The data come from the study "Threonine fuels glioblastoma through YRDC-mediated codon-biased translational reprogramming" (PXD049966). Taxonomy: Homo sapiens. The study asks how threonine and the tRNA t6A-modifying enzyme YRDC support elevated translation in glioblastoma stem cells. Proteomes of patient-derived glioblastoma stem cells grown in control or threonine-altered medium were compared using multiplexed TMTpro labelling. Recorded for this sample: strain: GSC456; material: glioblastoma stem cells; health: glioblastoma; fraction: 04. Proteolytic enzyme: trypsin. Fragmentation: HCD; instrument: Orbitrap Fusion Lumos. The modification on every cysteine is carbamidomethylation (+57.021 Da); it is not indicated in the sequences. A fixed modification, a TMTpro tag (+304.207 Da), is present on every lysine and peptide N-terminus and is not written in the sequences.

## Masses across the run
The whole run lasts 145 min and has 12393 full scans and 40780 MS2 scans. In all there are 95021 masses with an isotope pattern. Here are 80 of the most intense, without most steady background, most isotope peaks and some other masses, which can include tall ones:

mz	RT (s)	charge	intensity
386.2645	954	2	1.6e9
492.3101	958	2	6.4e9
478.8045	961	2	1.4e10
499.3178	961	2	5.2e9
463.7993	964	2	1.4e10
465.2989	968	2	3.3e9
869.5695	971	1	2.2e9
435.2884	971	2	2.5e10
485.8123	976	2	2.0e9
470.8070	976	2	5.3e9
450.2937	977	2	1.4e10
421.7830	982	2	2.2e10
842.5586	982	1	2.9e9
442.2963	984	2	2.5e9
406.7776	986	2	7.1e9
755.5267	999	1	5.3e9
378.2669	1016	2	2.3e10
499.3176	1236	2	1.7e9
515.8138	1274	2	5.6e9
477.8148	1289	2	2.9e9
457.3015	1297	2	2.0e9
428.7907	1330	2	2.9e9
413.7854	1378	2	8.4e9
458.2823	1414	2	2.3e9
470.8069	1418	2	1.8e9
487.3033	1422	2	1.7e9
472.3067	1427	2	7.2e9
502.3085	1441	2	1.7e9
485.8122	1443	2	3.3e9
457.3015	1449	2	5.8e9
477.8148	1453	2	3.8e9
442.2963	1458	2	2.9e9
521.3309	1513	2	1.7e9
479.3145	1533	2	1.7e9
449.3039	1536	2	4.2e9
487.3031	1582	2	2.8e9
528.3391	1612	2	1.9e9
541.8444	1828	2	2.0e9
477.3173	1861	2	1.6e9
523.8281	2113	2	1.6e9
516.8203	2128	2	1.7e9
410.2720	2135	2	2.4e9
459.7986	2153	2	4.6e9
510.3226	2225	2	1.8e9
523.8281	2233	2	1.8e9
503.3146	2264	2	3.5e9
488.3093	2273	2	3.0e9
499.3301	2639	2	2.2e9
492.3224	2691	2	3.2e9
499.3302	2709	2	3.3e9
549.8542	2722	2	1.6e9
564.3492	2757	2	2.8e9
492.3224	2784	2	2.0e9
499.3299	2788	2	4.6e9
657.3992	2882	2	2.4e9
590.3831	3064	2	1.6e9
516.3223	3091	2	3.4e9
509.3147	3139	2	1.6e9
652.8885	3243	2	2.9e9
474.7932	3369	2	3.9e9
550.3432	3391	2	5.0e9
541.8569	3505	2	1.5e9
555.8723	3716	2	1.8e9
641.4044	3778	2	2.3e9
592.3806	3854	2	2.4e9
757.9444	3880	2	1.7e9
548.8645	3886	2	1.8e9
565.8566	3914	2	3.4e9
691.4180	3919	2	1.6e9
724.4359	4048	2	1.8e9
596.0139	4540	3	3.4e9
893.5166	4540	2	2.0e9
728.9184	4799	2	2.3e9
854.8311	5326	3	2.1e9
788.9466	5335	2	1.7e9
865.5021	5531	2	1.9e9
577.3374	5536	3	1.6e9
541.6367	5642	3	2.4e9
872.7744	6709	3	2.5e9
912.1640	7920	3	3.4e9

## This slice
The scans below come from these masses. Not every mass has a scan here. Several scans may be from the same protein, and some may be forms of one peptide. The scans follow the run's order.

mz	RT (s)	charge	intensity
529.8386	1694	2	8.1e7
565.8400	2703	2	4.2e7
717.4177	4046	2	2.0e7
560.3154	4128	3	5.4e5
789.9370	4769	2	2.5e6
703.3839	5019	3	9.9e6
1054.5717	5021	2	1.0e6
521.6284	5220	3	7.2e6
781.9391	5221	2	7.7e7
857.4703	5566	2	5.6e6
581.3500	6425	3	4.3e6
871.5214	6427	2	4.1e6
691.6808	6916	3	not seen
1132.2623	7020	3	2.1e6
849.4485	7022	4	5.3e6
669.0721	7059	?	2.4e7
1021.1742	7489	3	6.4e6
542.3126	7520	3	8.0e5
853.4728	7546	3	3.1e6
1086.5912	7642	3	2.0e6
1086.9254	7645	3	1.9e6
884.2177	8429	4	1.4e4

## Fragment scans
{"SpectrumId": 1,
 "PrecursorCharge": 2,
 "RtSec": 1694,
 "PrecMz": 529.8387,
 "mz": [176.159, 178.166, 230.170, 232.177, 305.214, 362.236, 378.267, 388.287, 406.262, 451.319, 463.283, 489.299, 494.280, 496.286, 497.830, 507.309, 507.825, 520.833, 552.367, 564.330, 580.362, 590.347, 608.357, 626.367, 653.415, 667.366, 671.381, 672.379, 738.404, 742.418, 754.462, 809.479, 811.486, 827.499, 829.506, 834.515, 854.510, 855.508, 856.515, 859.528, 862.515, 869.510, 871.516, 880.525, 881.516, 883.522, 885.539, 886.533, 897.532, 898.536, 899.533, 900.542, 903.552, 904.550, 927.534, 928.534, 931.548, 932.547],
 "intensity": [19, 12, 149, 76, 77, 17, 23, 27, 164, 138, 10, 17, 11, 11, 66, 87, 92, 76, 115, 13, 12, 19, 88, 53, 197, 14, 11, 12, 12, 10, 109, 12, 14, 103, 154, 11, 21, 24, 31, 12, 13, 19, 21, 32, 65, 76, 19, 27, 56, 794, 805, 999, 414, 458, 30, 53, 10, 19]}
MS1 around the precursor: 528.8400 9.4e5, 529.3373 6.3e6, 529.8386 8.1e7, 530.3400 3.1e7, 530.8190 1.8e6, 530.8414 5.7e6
Assignments: none
Putative IDs: no reliable match

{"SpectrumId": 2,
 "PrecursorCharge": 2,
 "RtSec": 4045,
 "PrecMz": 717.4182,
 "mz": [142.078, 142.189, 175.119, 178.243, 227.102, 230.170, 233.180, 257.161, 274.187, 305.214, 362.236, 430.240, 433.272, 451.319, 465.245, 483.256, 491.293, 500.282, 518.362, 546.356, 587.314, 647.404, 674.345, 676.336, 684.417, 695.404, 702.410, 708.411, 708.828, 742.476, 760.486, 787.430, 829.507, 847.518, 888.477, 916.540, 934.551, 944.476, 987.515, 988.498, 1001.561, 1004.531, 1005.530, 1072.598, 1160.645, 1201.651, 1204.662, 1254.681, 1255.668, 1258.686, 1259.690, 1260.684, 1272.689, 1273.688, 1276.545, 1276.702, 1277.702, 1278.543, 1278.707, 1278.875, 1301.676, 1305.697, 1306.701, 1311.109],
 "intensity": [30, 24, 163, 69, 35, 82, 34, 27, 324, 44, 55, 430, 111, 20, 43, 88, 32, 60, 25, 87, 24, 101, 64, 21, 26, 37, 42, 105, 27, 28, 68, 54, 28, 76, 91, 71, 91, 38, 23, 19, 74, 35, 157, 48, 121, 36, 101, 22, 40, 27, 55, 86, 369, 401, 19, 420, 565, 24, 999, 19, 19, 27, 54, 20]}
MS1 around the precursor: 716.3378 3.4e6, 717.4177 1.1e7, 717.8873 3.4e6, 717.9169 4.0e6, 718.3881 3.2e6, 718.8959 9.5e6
Assignments: 175.119 = y1 +R | 274.187 = y2 +V | 500.282 = y4 +PE | 587.314 = y5 +S | 674.345 = y6 +S | 787.430 = y7 +L | 888.477 = y8 +T | 1001.561 = y9 +L | 1072.598 = y10 +A | 362.236 = b1 +G | 433.272 = b2 +A | 546.356 = b3 +L | 647.404 = b4 +T | 760.486 = b5 +L | 847.518 = b6 +S | 934.551 = b7 +S | 1160.645 = b9 +PE | 257.161 = y2-NH3 | 483.256 = y4-NH3 | 742.476 = b5-H2O | 829.507 = b6-H2O | 916.540 = b7-H2O | 518.362 = a3 | 708.411 = precursor-H2O^2 | 305.214 = whole tag
Putative IDs:
1. GALTLSSPEVR, probability 0.99
From: Exosome complex exonuclease RRP44 (DIS3, Q9Y2L1)

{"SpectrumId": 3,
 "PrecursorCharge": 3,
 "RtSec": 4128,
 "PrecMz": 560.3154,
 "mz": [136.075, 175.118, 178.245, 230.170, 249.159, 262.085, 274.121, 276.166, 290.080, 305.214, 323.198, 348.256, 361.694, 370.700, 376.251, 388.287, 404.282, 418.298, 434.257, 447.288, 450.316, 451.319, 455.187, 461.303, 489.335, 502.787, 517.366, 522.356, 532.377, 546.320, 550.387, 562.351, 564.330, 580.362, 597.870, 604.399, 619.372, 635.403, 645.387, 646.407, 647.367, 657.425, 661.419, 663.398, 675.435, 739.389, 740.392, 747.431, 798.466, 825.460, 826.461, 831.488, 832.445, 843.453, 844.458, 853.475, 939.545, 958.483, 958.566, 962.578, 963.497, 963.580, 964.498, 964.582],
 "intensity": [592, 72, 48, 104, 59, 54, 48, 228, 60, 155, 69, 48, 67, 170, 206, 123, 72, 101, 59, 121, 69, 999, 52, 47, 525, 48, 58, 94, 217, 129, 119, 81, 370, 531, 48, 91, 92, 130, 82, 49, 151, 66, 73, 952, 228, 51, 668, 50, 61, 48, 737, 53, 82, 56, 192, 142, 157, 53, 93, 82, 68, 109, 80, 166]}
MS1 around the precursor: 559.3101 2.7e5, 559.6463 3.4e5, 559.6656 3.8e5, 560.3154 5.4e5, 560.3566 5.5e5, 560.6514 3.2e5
Assignments: 451.319 = y1 +K | 580.362 = y2 +E | 740.392 = y3 +C | 370.700 = y3^2 | 853.475 = y4 +L | 564.330 = b3 +GTT | 663.398 = b4 +V | 826.461 = b5 +Y | 939.545 = b6 +L | 562.351 = y2-H2O | 361.694 = y3-H2O^2 | 546.320 = b3-H2O | 645.387 = b4-H2O | 635.403 = a4 | 798.466 = a5 | 262.085 = internal-CE-CO | 274.121 = internal-LC | 290.080 = internal-CE | 136.075 = imm(Y) | 305.214 = whole tag
Putative IDs:
1. GTTVYLCEK, probability 0.99
From: Exosome complex exonuclease RRP44 (DIS3, Q9Y2L1)

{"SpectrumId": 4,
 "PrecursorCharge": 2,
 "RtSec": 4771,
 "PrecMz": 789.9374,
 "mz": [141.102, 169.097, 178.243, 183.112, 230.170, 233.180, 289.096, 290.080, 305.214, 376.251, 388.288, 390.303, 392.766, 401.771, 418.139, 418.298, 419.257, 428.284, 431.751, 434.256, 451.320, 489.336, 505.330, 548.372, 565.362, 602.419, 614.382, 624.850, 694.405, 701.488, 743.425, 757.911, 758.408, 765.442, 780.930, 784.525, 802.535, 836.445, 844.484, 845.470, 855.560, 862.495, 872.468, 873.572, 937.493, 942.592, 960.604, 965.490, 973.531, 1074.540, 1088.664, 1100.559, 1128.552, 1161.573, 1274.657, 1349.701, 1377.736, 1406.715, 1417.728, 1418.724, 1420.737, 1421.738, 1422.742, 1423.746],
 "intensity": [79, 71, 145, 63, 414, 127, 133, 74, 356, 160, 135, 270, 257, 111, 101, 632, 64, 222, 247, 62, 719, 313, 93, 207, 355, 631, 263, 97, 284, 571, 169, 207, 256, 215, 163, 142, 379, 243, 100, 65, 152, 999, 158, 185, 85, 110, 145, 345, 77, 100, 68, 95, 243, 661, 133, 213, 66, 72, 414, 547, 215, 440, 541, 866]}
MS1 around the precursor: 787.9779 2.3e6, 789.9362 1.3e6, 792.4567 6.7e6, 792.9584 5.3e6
Assignments: 451.320 = y1 +K | 614.382 = y2 +Y | 743.425 = y3 +E | 872.468 = y4 +E | 1074.540 = y5 +W(ox) | 1161.573 = y6 +S | 418.298 = b1 +I | 505.330 = b2 +S | 836.445 = b4 +W(ox)E | 965.490 = b5 +E | 1128.552 = b6 +Y | 390.303 = a1 | 937.493 = a5 | 1100.559 = a6 | 780.930 = precursor-H2O^2 | 305.214 = whole tag
Putative IDs:
1. ISW(ox)EEYK, probability 0.90
From: Reticulocalbin-1 (RCN1, Q15293)

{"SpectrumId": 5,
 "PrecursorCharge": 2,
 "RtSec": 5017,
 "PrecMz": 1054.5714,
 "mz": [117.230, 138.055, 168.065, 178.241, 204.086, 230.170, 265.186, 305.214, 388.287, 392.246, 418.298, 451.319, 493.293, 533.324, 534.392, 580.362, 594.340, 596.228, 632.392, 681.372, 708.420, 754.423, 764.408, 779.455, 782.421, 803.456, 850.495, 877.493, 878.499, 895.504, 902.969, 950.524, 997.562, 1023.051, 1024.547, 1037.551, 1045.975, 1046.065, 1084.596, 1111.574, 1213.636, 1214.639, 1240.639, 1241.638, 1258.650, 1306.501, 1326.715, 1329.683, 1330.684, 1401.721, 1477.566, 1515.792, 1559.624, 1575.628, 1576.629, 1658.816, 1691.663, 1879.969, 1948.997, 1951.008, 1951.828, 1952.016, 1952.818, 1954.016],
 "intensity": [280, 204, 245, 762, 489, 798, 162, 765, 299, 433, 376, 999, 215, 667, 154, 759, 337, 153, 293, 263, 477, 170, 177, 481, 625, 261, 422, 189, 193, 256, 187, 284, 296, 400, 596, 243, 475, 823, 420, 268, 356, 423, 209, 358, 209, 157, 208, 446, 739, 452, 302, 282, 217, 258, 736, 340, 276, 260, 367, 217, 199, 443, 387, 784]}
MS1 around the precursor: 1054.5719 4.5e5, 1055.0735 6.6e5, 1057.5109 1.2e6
Assignments: 451.319 = y1 +K | 580.362 = y2 +E | 708.420 = y3 +Q | 779.455 = y4 +A | 850.495 = y5 +A | 997.562 = y6 +F | 1084.596 = y7 +S | 1213.636 = y8 +E | 1326.715 = y9 +I | 392.246 = b1 +S | 493.293 = b2 +T | 594.340 = b3 +T | 681.372 = b4 +S | 782.421 = b5 +T | 895.504 = b6 +I | 1024.547 = b7 +E | 1111.574 = b8 +S | 1258.650 = b9 +F | 1329.683 = b10 +A | 764.408 = b5-H2O | 877.493 = b6-H2O | 1240.639 = b9-H2O | 754.423 = a5 | 1046.065 = precursor-NH3^2 | 305.214 = whole tag | 878.499 = b6-H2O M+1 | 1214.639 = y8 M+1
Putative IDs:
1. STTSTIESFAAQEK, probability 0.99
From: Luc7-like protein 3 (LUC7L3, O95232)

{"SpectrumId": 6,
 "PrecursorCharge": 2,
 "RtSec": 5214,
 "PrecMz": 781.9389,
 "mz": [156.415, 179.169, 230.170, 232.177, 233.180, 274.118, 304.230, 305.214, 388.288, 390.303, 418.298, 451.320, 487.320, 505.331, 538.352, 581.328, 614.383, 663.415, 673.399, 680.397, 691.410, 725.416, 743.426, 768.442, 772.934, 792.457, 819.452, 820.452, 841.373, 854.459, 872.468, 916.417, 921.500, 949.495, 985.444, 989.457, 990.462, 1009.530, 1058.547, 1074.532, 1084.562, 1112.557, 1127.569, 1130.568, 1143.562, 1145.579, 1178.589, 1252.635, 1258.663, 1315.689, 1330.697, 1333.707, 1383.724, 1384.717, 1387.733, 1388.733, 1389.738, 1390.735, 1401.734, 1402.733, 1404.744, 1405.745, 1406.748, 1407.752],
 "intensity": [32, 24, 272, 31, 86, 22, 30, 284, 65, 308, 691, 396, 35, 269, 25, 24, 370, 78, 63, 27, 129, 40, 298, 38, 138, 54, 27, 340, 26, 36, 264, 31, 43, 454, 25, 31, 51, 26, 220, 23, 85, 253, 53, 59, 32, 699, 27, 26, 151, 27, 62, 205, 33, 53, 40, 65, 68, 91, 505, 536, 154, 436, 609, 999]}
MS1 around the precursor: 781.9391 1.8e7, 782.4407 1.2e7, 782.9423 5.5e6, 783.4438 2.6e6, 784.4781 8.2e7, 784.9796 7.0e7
Compared with scan 4, the neutral mass is about 16.00 Da lighter. Shared peaks include that scan's b1, b2, y1, y2, y3 and y4. Shifted by that mass: that scan's b4 to 820.452, b5 to 949.495, b6 to 1112.557, y5 to 1058.547, y6 to 1145.579.
Assignments: 451.320 = y1 +K | 614.383 = y2 +Y | 743.426 = y3 +E | 872.468 = y4 +E | 1058.547 = y5 +W | 1145.579 = y6 +S | 418.298 = b1 +I | 505.331 = b2 +S | 691.410 = b3 +W | 820.452 = b4 +E | 949.495 = b5 +E | 1112.557 = b6 +Y | 725.416 = y3-H2O | 854.459 = y4-H2O | 1127.569 = y6-H2O | 487.320 = b2-H2O | 673.399 = b3-H2O | 390.303 = a1 | 663.415 = a3 | 792.457 = a4 | 921.500 = a5 | 1084.562 = a6 | 772.934 = precursor-H2O^2 | 274.118 = internal-SW | 305.214 = whole tag
Putative IDs:
1. ISWEEYK, probability 0.99
From: Reticulocalbin-1 (RCN1, Q15293)

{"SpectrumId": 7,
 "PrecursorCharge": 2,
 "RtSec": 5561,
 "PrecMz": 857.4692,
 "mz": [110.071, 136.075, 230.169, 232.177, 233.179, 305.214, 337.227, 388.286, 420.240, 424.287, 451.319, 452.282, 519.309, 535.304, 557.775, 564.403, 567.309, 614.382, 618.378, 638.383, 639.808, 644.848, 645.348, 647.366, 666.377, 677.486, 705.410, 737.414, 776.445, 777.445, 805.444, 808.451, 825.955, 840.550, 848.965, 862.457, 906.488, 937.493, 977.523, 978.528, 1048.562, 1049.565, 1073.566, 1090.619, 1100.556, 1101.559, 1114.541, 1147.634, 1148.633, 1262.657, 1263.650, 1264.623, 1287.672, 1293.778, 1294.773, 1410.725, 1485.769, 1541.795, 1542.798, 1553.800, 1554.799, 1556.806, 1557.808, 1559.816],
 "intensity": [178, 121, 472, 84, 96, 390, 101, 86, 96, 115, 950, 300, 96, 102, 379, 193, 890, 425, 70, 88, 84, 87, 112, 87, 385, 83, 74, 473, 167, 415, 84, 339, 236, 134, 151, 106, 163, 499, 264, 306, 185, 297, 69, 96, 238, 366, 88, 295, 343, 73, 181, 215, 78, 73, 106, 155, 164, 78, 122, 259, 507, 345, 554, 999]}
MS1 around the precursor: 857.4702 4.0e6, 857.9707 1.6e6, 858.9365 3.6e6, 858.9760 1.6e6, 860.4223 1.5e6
Assignments: 451.319 = y1 +K | 614.382 = y2 +Y | 777.445 = y3 +Y | 906.488 = y4 +E | 977.523 = y5 +A | 1048.562 = y6 +A | 1147.634 = y7 +V | 1262.657 = y8 +D | 452.282 = b1 +F | 567.309 = b2 +D | 666.377 = b3 +V | 737.414 = b4 +A | 808.451 = b5 +A | 937.493 = b6 +E | 1100.556 = b7 +Y | 424.287 = a1 | 638.383 = a3 | 136.075 = imm(Y) | 305.214 = whole tag | 978.528 = y5 M+1 | 1148.633 = y7 M+1
Putative IDs:
1. FDVAAEYYK, probability 0.99
From: G-protein-signaling modulator 1 (GPSM1, Q86YR5)

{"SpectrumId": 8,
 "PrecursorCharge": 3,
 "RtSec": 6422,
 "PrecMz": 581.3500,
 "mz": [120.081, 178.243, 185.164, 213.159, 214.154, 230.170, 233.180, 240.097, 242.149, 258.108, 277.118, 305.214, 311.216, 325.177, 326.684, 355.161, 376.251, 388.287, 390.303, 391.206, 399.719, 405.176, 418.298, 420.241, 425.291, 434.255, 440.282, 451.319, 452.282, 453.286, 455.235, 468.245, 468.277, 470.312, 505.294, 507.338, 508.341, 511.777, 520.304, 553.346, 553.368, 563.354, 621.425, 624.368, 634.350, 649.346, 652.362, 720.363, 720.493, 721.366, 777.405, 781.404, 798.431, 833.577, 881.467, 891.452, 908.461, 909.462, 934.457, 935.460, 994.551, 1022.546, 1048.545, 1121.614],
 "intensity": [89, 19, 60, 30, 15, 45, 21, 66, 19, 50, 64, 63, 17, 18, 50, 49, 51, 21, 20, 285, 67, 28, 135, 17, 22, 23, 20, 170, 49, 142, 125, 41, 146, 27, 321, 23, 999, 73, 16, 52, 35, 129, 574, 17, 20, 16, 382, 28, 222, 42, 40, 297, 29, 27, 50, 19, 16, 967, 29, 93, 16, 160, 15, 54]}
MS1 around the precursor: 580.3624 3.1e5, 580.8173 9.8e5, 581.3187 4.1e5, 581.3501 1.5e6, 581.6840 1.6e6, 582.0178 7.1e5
Assignments: 451.319 = y1 +K | 508.341 = y2 +G | 621.425 = y3 +L | 311.216 = y3^2 | 720.493 = y4 +V | 833.577 = y5 +I | 376.251 = b1 +A | 505.294 = b2 +E | 652.362 = b3 +F | 781.404 = b4 +E | 909.462 = b5 +Q | 1022.546 = b6 +I | 1121.614 = b7 +V | 634.350 = b3-H2O | 891.452 = b5-H2O | 624.368 = a3 | 881.467 = a5 | 994.551 = a6 | 185.164 = internal-IV-CO | 213.159 = internal-IV | 214.154 = internal-QI-CO | 240.097 = internal-EQ-H2O | 242.149 = internal-QI | 258.108 = internal-EQ | 277.118 = internal-EF | 405.176 = internal-FEQ | 120.081 = imm(F) | 305.214 = whole tag
Putative IDs:
1. AEFEQIVLGK, probability 0.99
From: Uridine phosphorylase 1 (UPP1, Q16831)

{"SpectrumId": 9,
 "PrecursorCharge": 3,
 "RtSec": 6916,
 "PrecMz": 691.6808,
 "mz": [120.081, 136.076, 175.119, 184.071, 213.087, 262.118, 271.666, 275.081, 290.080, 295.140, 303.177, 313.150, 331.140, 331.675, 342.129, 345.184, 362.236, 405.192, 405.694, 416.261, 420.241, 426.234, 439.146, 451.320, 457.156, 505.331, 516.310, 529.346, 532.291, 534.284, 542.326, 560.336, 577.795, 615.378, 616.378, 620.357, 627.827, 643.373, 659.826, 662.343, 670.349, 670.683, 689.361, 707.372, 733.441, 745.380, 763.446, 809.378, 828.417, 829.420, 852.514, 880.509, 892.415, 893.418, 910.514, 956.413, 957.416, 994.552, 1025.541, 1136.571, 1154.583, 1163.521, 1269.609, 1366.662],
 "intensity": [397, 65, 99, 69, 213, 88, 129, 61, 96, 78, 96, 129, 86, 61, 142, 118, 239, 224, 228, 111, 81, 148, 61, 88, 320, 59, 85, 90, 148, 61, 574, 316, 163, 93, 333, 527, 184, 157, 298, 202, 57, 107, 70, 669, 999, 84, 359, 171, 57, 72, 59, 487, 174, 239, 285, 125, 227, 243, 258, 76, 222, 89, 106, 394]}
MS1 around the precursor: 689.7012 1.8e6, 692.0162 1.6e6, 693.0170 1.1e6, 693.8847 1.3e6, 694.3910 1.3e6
Assignments: 175.119 = y1 +R | 303.177 = y2 +Q | 416.261 = y3 +I | 529.346 = y4 +L | 616.378 = y5 +S | 763.446 = y6 +F | 910.514 = y7 +F | 1025.541 = y8 +D | 1154.583 = y9 +E | 577.795 = y9^2 | 1269.609 = y10 +D | 1366.662 = y11 +P | 362.236 = b1 +G | 560.336 = b3 +PT | 707.372 = b4 +M(ox) | 1163.521 = b8 | 1136.571 = y9-H2O | 542.326 = b3-H2O | 643.373 = b4-CH4SO | 689.361 = b4-H2O | 670.349 = precursor-CH4SO^3 | 213.087 = internal-PD | 342.129 = internal-PDE | 457.156 = internal-PDED | 120.081 = imm(F) | 670.683 = precursor-CH4SO^3 M+1
Putative IDs:
1. GPTM(ox)PDEDFFSLIQR, probability 0.99
From: G-protein-signaling modulator 1 (GPSM1, Q86YR5)

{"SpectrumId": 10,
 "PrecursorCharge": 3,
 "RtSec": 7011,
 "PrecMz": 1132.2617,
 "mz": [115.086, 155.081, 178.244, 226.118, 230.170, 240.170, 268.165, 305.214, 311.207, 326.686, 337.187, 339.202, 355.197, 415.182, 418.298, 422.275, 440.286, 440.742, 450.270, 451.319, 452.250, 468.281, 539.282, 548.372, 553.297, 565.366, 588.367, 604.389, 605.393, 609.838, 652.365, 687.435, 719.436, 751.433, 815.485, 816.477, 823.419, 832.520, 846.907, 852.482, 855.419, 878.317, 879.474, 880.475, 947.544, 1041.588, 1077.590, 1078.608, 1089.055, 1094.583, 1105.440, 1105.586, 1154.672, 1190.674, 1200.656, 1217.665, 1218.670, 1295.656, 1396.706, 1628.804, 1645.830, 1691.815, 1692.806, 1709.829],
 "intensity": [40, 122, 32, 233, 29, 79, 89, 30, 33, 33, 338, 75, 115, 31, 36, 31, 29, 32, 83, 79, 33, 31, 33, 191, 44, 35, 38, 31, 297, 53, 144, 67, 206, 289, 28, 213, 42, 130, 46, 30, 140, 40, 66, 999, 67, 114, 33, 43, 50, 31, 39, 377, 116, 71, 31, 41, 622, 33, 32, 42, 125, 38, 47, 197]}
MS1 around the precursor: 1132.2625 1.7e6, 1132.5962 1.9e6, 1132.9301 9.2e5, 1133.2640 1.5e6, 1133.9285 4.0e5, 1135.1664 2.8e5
Assignments: 451.319 = y1 +K | 548.372 = y2 +P | 605.393 = y3 +G | 719.436 = y4 +N | 832.520 = y5 +L | 947.544 = y6 +D | 1094.583 = y7 +M(ox) | 1295.656 = y9 +SN | 1396.706 = y10 +T | 1709.829 = y13 +PTD | 855.419 = y13^2 | 1089.055 = y18^2 | 452.250 = b1 +M(ox) | 539.282 = b2 +S | 652.365 = b3 +L | 751.433 = b4 +V | 880.475 = b5 +E | 1105.586 = b7 +PQ | 1218.670 = b8 +I | 588.367 = y3-NH3 | 1645.830 = y13-CH4SO | 1691.815 = y13-H2O | 1692.806 = y13-NH3 | 823.419 = y13-CH4SO^2 | 846.907 = y13-NH3^2 | 687.435 = b4-CH4SO | 816.477 = b5-CH4SO | 1041.588 = b7-CH4SO | 1154.672 = b8-CH4SO | 1200.656 = b8-H2O | 852.482 = a5 | 1077.590 = a7 | 1190.674 = a8 | 155.081 = internal-PG | 226.118 = internal-PQ | 268.165 = internal-IPG | 339.202 = internal-PQI | 355.197 = internal-PGIS | 415.182 = internal-PTDT | 468.281 = internal-PGISI | 305.214 = whole tag
Putative IDs:
1. M(ox)SLVEPQIPGISIPTDTSNM(ox)DLNGPK, probability 0.99
From: Exosome complex exonuclease RRP44 (DIS3, Q9Y2L1)

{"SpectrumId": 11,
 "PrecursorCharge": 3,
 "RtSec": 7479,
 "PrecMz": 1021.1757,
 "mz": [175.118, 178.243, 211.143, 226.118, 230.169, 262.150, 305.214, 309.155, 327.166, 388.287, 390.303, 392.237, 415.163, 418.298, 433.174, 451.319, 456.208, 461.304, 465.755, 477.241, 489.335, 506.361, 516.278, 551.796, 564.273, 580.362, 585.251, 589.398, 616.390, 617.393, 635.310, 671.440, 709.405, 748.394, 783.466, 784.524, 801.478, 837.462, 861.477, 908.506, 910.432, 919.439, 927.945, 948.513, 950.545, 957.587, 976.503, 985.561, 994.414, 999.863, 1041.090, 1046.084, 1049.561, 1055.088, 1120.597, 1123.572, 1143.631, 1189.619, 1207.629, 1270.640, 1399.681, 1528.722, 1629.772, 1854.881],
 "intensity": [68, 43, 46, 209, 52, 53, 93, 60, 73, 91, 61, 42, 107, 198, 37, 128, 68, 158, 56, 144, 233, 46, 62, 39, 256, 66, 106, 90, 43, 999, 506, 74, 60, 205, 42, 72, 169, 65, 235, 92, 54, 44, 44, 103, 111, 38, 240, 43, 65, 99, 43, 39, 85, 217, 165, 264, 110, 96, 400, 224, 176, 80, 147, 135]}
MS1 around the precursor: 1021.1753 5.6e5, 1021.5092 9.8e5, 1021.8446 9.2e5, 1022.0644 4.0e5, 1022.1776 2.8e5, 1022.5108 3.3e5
Assignments: 175.118 = y1 +R | 262.150 = y2 +S | 477.241 = y4 +SQ | 564.273 = y5 +S | 635.310 = y6 +A | 748.394 = y7 +I | 861.477 = y8 +L | 976.503 = y9 +D | 1123.572 = y10 +F | 1270.640 = y11 +F | 1399.681 = y12 +E | 1528.722 = y13 +E | 1629.772 = y14 +T | 1854.881 = y16 +PQ | 927.945 = y16^2 | 418.298 = b1 +I | 489.335 = b2 +A | 617.393 = b3 +Q | 801.478 = b5 +PS | 948.513 = b6 +M(ox) | 1049.561 = b7 +T | 1120.597 = b8 +A | 1207.629 = b9 +S | 309.155 = y6-H2O^2 | 919.439 = y16-NH3^2 | 783.466 = b5-H2O | 985.561 = b7-CH4SO | 1143.631 = b9-CH4SO | 1189.619 = b9-H2O | 390.303 = a1 | 589.398 = a3 | 226.118 = internal-QP | 327.166 = internal-PQT | 433.174 = internal-PSM(ox)T | 456.208 = internal-PQTE | 585.251 = internal-PQTEE | 305.214 = whole tag
Putative IDs:
1. IAQPSM(ox)TASPQTEEFFDLIASSQSR, probability 0.99
From: G-protein-signaling modulator 1 (GPSM1, Q86YR5)
Apparently also in the isolation window: GVPIIFADELDDSKPPPSSSM(ox)PLILQEEK/4 at m/z 1021.06, with 451.319 = y1 | 461.304 = b2 | 580.362 = y2 | 671.440 = b4 | 709.405 = y3 | 784.524 = b5 | 837.462 = y4 | 950.545 = y5

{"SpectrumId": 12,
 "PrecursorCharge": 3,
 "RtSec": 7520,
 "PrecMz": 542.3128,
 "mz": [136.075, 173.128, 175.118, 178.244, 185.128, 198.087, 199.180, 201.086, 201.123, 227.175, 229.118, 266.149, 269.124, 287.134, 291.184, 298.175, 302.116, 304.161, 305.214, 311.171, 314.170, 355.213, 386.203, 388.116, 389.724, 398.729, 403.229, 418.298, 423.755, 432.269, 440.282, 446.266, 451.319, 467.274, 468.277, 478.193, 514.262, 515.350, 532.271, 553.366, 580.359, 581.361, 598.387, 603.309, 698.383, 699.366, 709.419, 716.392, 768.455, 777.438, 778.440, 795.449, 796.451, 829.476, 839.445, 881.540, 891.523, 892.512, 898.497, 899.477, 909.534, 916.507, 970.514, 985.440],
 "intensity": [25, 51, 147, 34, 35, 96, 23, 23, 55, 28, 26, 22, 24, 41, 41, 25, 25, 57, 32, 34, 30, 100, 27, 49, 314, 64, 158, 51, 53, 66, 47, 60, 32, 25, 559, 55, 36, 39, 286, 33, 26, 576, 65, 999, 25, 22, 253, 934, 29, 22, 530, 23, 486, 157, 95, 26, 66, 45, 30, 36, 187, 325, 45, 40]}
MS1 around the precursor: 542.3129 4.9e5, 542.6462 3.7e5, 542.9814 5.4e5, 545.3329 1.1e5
Assignments: 175.118 = y1 +R | 304.161 = y2 +E | 403.229 = y3 +V | 532.271 = y4 +E | 603.309 = y5 +A | 716.392 = y6 +L | 829.476 = y7 +L | 916.507 = y8 +S | 468.277 = b1 +Y | 581.361 = b2 +L | 709.419 = b3 +Q | 796.451 = b4 +S | 909.534 = b5 +L | 287.134 = y2-NH3 | 386.203 = y3-NH3 | 514.262 = y4-H2O | 698.383 = y6-H2O | 699.366 = y6-NH3 | 898.497 = y8-H2O | 899.477 = y8-NH3 | 778.440 = b4-H2O | 891.523 = b5-H2O | 892.512 = b5-NH3 | 440.282 = a1 | 553.366 = a2 | 768.455 = a4 | 881.540 = a5 | 173.128 = internal-SL-CO | 185.128 = internal-LA | 199.180 = internal-LL-CO | 201.086 = internal-AE | 201.123 = internal-SL | 227.175 = internal-LL | 229.118 = internal-EV | 314.170 = internal-LAE | 136.075 = imm(Y) | 305.214 = whole tag
Putative IDs:
1. YLQSLLAEVER, probability 0.99
From: Luc7-like protein 3 (LUC7L3, O95232)

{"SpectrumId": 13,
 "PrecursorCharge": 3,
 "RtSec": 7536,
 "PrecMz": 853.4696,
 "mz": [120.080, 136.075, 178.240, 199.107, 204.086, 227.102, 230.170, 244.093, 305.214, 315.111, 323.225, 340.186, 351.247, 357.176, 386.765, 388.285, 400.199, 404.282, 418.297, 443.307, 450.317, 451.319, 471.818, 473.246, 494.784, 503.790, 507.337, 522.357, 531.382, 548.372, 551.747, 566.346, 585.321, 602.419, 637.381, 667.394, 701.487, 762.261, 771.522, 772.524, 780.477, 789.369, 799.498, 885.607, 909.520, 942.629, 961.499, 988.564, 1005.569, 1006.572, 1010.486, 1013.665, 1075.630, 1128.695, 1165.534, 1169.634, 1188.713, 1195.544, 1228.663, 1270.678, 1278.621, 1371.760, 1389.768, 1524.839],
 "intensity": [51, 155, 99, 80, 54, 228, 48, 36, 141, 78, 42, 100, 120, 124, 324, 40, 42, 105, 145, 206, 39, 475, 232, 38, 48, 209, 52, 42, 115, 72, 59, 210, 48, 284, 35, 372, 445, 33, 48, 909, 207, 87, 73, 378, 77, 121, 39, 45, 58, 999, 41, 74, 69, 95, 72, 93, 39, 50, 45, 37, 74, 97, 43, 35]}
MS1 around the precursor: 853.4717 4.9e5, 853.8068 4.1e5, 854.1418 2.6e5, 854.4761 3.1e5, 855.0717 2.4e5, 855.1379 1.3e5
Assignments: 451.319 = y1 +K | 566.346 = y2 +D | 667.394 = y3 +T | 780.477 = y4 +L | 909.520 = y5 +E | 1006.572 = y6 +P | 503.790 = y6^2 | 1169.634 = y7 +Y | 585.321 = y7^2 | 1270.678 = y8 +T | 418.297 = b1 +L | 531.382 = b2 +L | 602.419 = b3 +A | 701.487 = b4 +V | 772.524 = b5 +A | 885.607 = b6 +I | 942.629 = b7 +G | 1013.665 = b8 +A | 1128.695 = b9 +D | 1389.768 = b11 +CT | 988.564 = y6-H2O | 494.784 = y6-H2O^2 | 1371.760 = b11-H2O | 199.107 = internal-PE-CO | 227.102 = internal-PE | 244.093 = internal-GAD | 340.186 = internal-PEL | 357.176 = internal-IGAD | 136.075 = imm(Y) | 305.214 = whole tag
Putative IDs:
1. LLAVAIGADCTYPELTDK, probability 0.99
From: Exosome complex exonuclease RRP44 (DIS3, Q9Y2L1)

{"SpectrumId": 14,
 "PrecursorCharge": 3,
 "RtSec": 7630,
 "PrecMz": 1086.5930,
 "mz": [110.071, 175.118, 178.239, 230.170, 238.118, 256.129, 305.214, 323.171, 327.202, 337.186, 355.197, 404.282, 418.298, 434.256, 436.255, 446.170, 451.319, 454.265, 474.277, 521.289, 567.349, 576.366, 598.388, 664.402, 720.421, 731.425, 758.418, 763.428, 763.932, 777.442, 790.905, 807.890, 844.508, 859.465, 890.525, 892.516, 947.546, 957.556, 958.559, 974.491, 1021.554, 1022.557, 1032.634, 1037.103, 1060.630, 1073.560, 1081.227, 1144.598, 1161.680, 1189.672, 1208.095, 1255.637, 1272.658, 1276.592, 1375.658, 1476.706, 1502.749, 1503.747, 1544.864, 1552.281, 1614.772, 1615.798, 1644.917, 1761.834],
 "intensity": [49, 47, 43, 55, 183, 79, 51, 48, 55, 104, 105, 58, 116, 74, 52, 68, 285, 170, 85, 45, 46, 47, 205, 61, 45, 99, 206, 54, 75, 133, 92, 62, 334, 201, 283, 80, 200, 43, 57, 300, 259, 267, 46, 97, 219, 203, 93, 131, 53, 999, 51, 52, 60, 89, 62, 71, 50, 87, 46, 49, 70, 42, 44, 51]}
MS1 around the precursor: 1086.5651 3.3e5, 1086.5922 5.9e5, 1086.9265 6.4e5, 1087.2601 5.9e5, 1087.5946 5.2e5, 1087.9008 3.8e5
Assignments: 451.319 = y1 +K | 598.388 = y2 +F | 758.418 = y3 +C | 859.465 = y4 +T | 974.491 = y5 +D | 1073.560 = y6 +V | 1144.598 = y7 +A | 1272.658 = y8 +Q | 1502.749 = y10 +TE | 418.298 = b1 +I | 576.366 = b3 +GT | 720.421 = b5 +SG | 777.442 = b6 +G | 890.525 = b7 +I | 947.546 = b8 +G | 1060.630 = b9 +L | 1189.672 = b10 +E | 1255.637 = y8-NH3 | 1032.634 = a9 | 1161.680 = a10 | 238.118 = internal-PGT-H2O | 256.129 = internal-PGT | 355.197 = internal-PGTV | 454.265 = internal-PGTVV | 567.349 = internal-PGTVVI | 305.214 = whole tag | 1503.747 = y10 M+1
Putative IDs:
1. IGTSGGIGLEPGTVVITEQAVDTCFK, probability 0.99
From: Uridine phosphorylase 1 (UPP1, Q16831)
Apparently also in the isolation window: ESPLLPAATELAFHTVNCSALNAEELR/3 at m/z 1086.56, with 175.118 = y1 | 521.289 = b2 | 731.425 = b4 | 844.508 = b5 | 1276.592 = y11 | 1375.658 = y12 | 1476.706 = y13 | 1644.917 = b13

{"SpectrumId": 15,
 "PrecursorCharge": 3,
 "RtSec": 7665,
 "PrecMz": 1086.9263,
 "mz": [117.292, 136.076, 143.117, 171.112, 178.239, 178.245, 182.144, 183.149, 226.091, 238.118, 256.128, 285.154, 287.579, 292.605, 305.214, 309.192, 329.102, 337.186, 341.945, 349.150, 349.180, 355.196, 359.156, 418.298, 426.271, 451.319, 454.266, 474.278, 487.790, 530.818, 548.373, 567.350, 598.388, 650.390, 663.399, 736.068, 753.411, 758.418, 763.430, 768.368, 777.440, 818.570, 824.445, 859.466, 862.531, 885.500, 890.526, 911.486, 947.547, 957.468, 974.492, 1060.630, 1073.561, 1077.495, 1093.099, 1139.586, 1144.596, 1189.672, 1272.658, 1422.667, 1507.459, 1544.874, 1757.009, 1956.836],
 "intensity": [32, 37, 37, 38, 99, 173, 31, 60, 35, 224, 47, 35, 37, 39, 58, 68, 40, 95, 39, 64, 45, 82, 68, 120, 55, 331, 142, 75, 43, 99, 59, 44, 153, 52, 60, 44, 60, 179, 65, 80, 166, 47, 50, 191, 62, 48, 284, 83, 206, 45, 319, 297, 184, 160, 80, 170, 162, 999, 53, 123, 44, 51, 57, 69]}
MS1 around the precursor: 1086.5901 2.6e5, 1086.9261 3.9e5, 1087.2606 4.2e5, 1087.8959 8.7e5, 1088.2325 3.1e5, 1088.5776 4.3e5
Assignments: 451.319 = y1 +K | 598.388 = y2 +F | 758.418 = y3 +C | 859.466 = y4 +T | 974.492 = y5 +D | 1073.561 = y6 +V | 1144.596 = y7 +A | 1272.658 = y8 +Q | 418.298 = b1 +I | 663.399 = b4 +GTS | 777.440 = b6 +GG | 890.526 = b7 +I | 947.547 = b8 +G | 1060.630 = b9 +L | 1189.672 = b10 +E | 957.468 = y5-NH3 | 548.373 = a3 | 862.531 = a7 | 143.117 = internal-GI-CO | 171.112 = internal-GI | 238.118 = internal-PGT-H2O | 256.128 = internal-PGT | 285.154 = internal-GGIG | 355.196 = internal-PGTV | 359.156 = internal-TEQ | 454.266 = internal-PGTVV | 567.350 = internal-PGTVVI | 305.214 = whole tag
Putative IDs:
1. IGTSGGIGLEPGTVVITEQAVDTCFK picked at isotope +1, probability 0.99
From: Uridine phosphorylase 1 (UPP1, Q16831)

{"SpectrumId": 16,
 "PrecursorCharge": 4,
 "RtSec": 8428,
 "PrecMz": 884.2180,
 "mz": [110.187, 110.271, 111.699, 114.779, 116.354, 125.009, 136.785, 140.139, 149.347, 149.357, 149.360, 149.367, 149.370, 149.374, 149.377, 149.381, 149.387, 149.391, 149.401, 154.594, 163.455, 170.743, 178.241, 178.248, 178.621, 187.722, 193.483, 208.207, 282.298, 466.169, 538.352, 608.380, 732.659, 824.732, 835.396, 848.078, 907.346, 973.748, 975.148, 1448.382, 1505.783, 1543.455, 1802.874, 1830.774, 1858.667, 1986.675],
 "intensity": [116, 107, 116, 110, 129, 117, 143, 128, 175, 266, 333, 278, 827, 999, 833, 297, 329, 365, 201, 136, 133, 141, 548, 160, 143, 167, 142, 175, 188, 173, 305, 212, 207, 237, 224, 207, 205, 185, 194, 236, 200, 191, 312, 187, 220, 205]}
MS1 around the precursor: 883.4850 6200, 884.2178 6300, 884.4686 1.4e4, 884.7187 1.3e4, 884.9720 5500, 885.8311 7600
Assignments: none
Putative IDs: unassigned

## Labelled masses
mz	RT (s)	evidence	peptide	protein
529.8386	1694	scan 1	not assigned	-
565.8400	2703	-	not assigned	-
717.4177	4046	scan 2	GALTLSSPEVR	DIS3
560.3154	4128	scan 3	GTTVYLCEK	DIS3
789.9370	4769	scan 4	ISW(ox)EEYK	RCN1
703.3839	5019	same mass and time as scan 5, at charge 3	STTSTIESFAAQEK	LUC7L3
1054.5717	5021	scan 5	STTSTIESFAAQEK	LUC7L3
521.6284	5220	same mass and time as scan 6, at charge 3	ISWEEYK	RCN1
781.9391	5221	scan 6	ISWEEYK	RCN1
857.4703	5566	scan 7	FDVAAEYYK	GPSM1
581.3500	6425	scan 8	AEFEQIVLGK	UPP1
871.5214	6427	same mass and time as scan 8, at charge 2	AEFEQIVLGK	UPP1
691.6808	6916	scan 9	GPTM(ox)PDEDFFSLIQR	GPSM1
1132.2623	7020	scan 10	M(ox)SLVEPQIPGISIPTDTSNM(ox)DLNGPK	DIS3
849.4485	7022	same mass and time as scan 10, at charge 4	M(ox)SLVEPQIPGISIPTDTSNM(ox)DLNGPK	DIS3
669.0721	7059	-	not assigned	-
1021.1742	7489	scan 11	IAQPSM(ox)TASPQTEEFFDLIASSQSR	GPSM1
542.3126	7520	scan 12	YLQSLLAEVER	LUC7L3
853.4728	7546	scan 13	LLAVAIGADCTYPELTDK	DIS3
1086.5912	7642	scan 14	IGTSGGIGLEPGTVVITEQAVDTCFK	UPP1
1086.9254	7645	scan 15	IGTSGGIGLEPGTVVITEQAVDTCFK picked at isotope +1	UPP1
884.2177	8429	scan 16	not assigned	-

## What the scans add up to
- Scans 2, 3, 10 and 13: 4 peptides of Exosome complex exonuclease RRP44 (DIS3, Q9Y2L1). These scans cover residues 527-535, 628-638, 790-807 and 925-950 of its 958 residues.
- Scans 5 and 12: 2 peptides of Luc7-like protein 3 (LUC7L3, O95232). These scans cover residues 88-98 and 174-187 of its 432 residues.
- Scans 7, 9 and 11: 3 peptides of G-protein-signaling modulator 1 (GPSM1, Q86YR5). These scans cover residues 265-273, 537-561 and 625-639 of its 675 residues.
- Scans 8, 14 and 15: 2 peptides of Uridine phosphorylase 1 (UPP1, Q16831). These scans cover residues 139-174 of its 310 residues.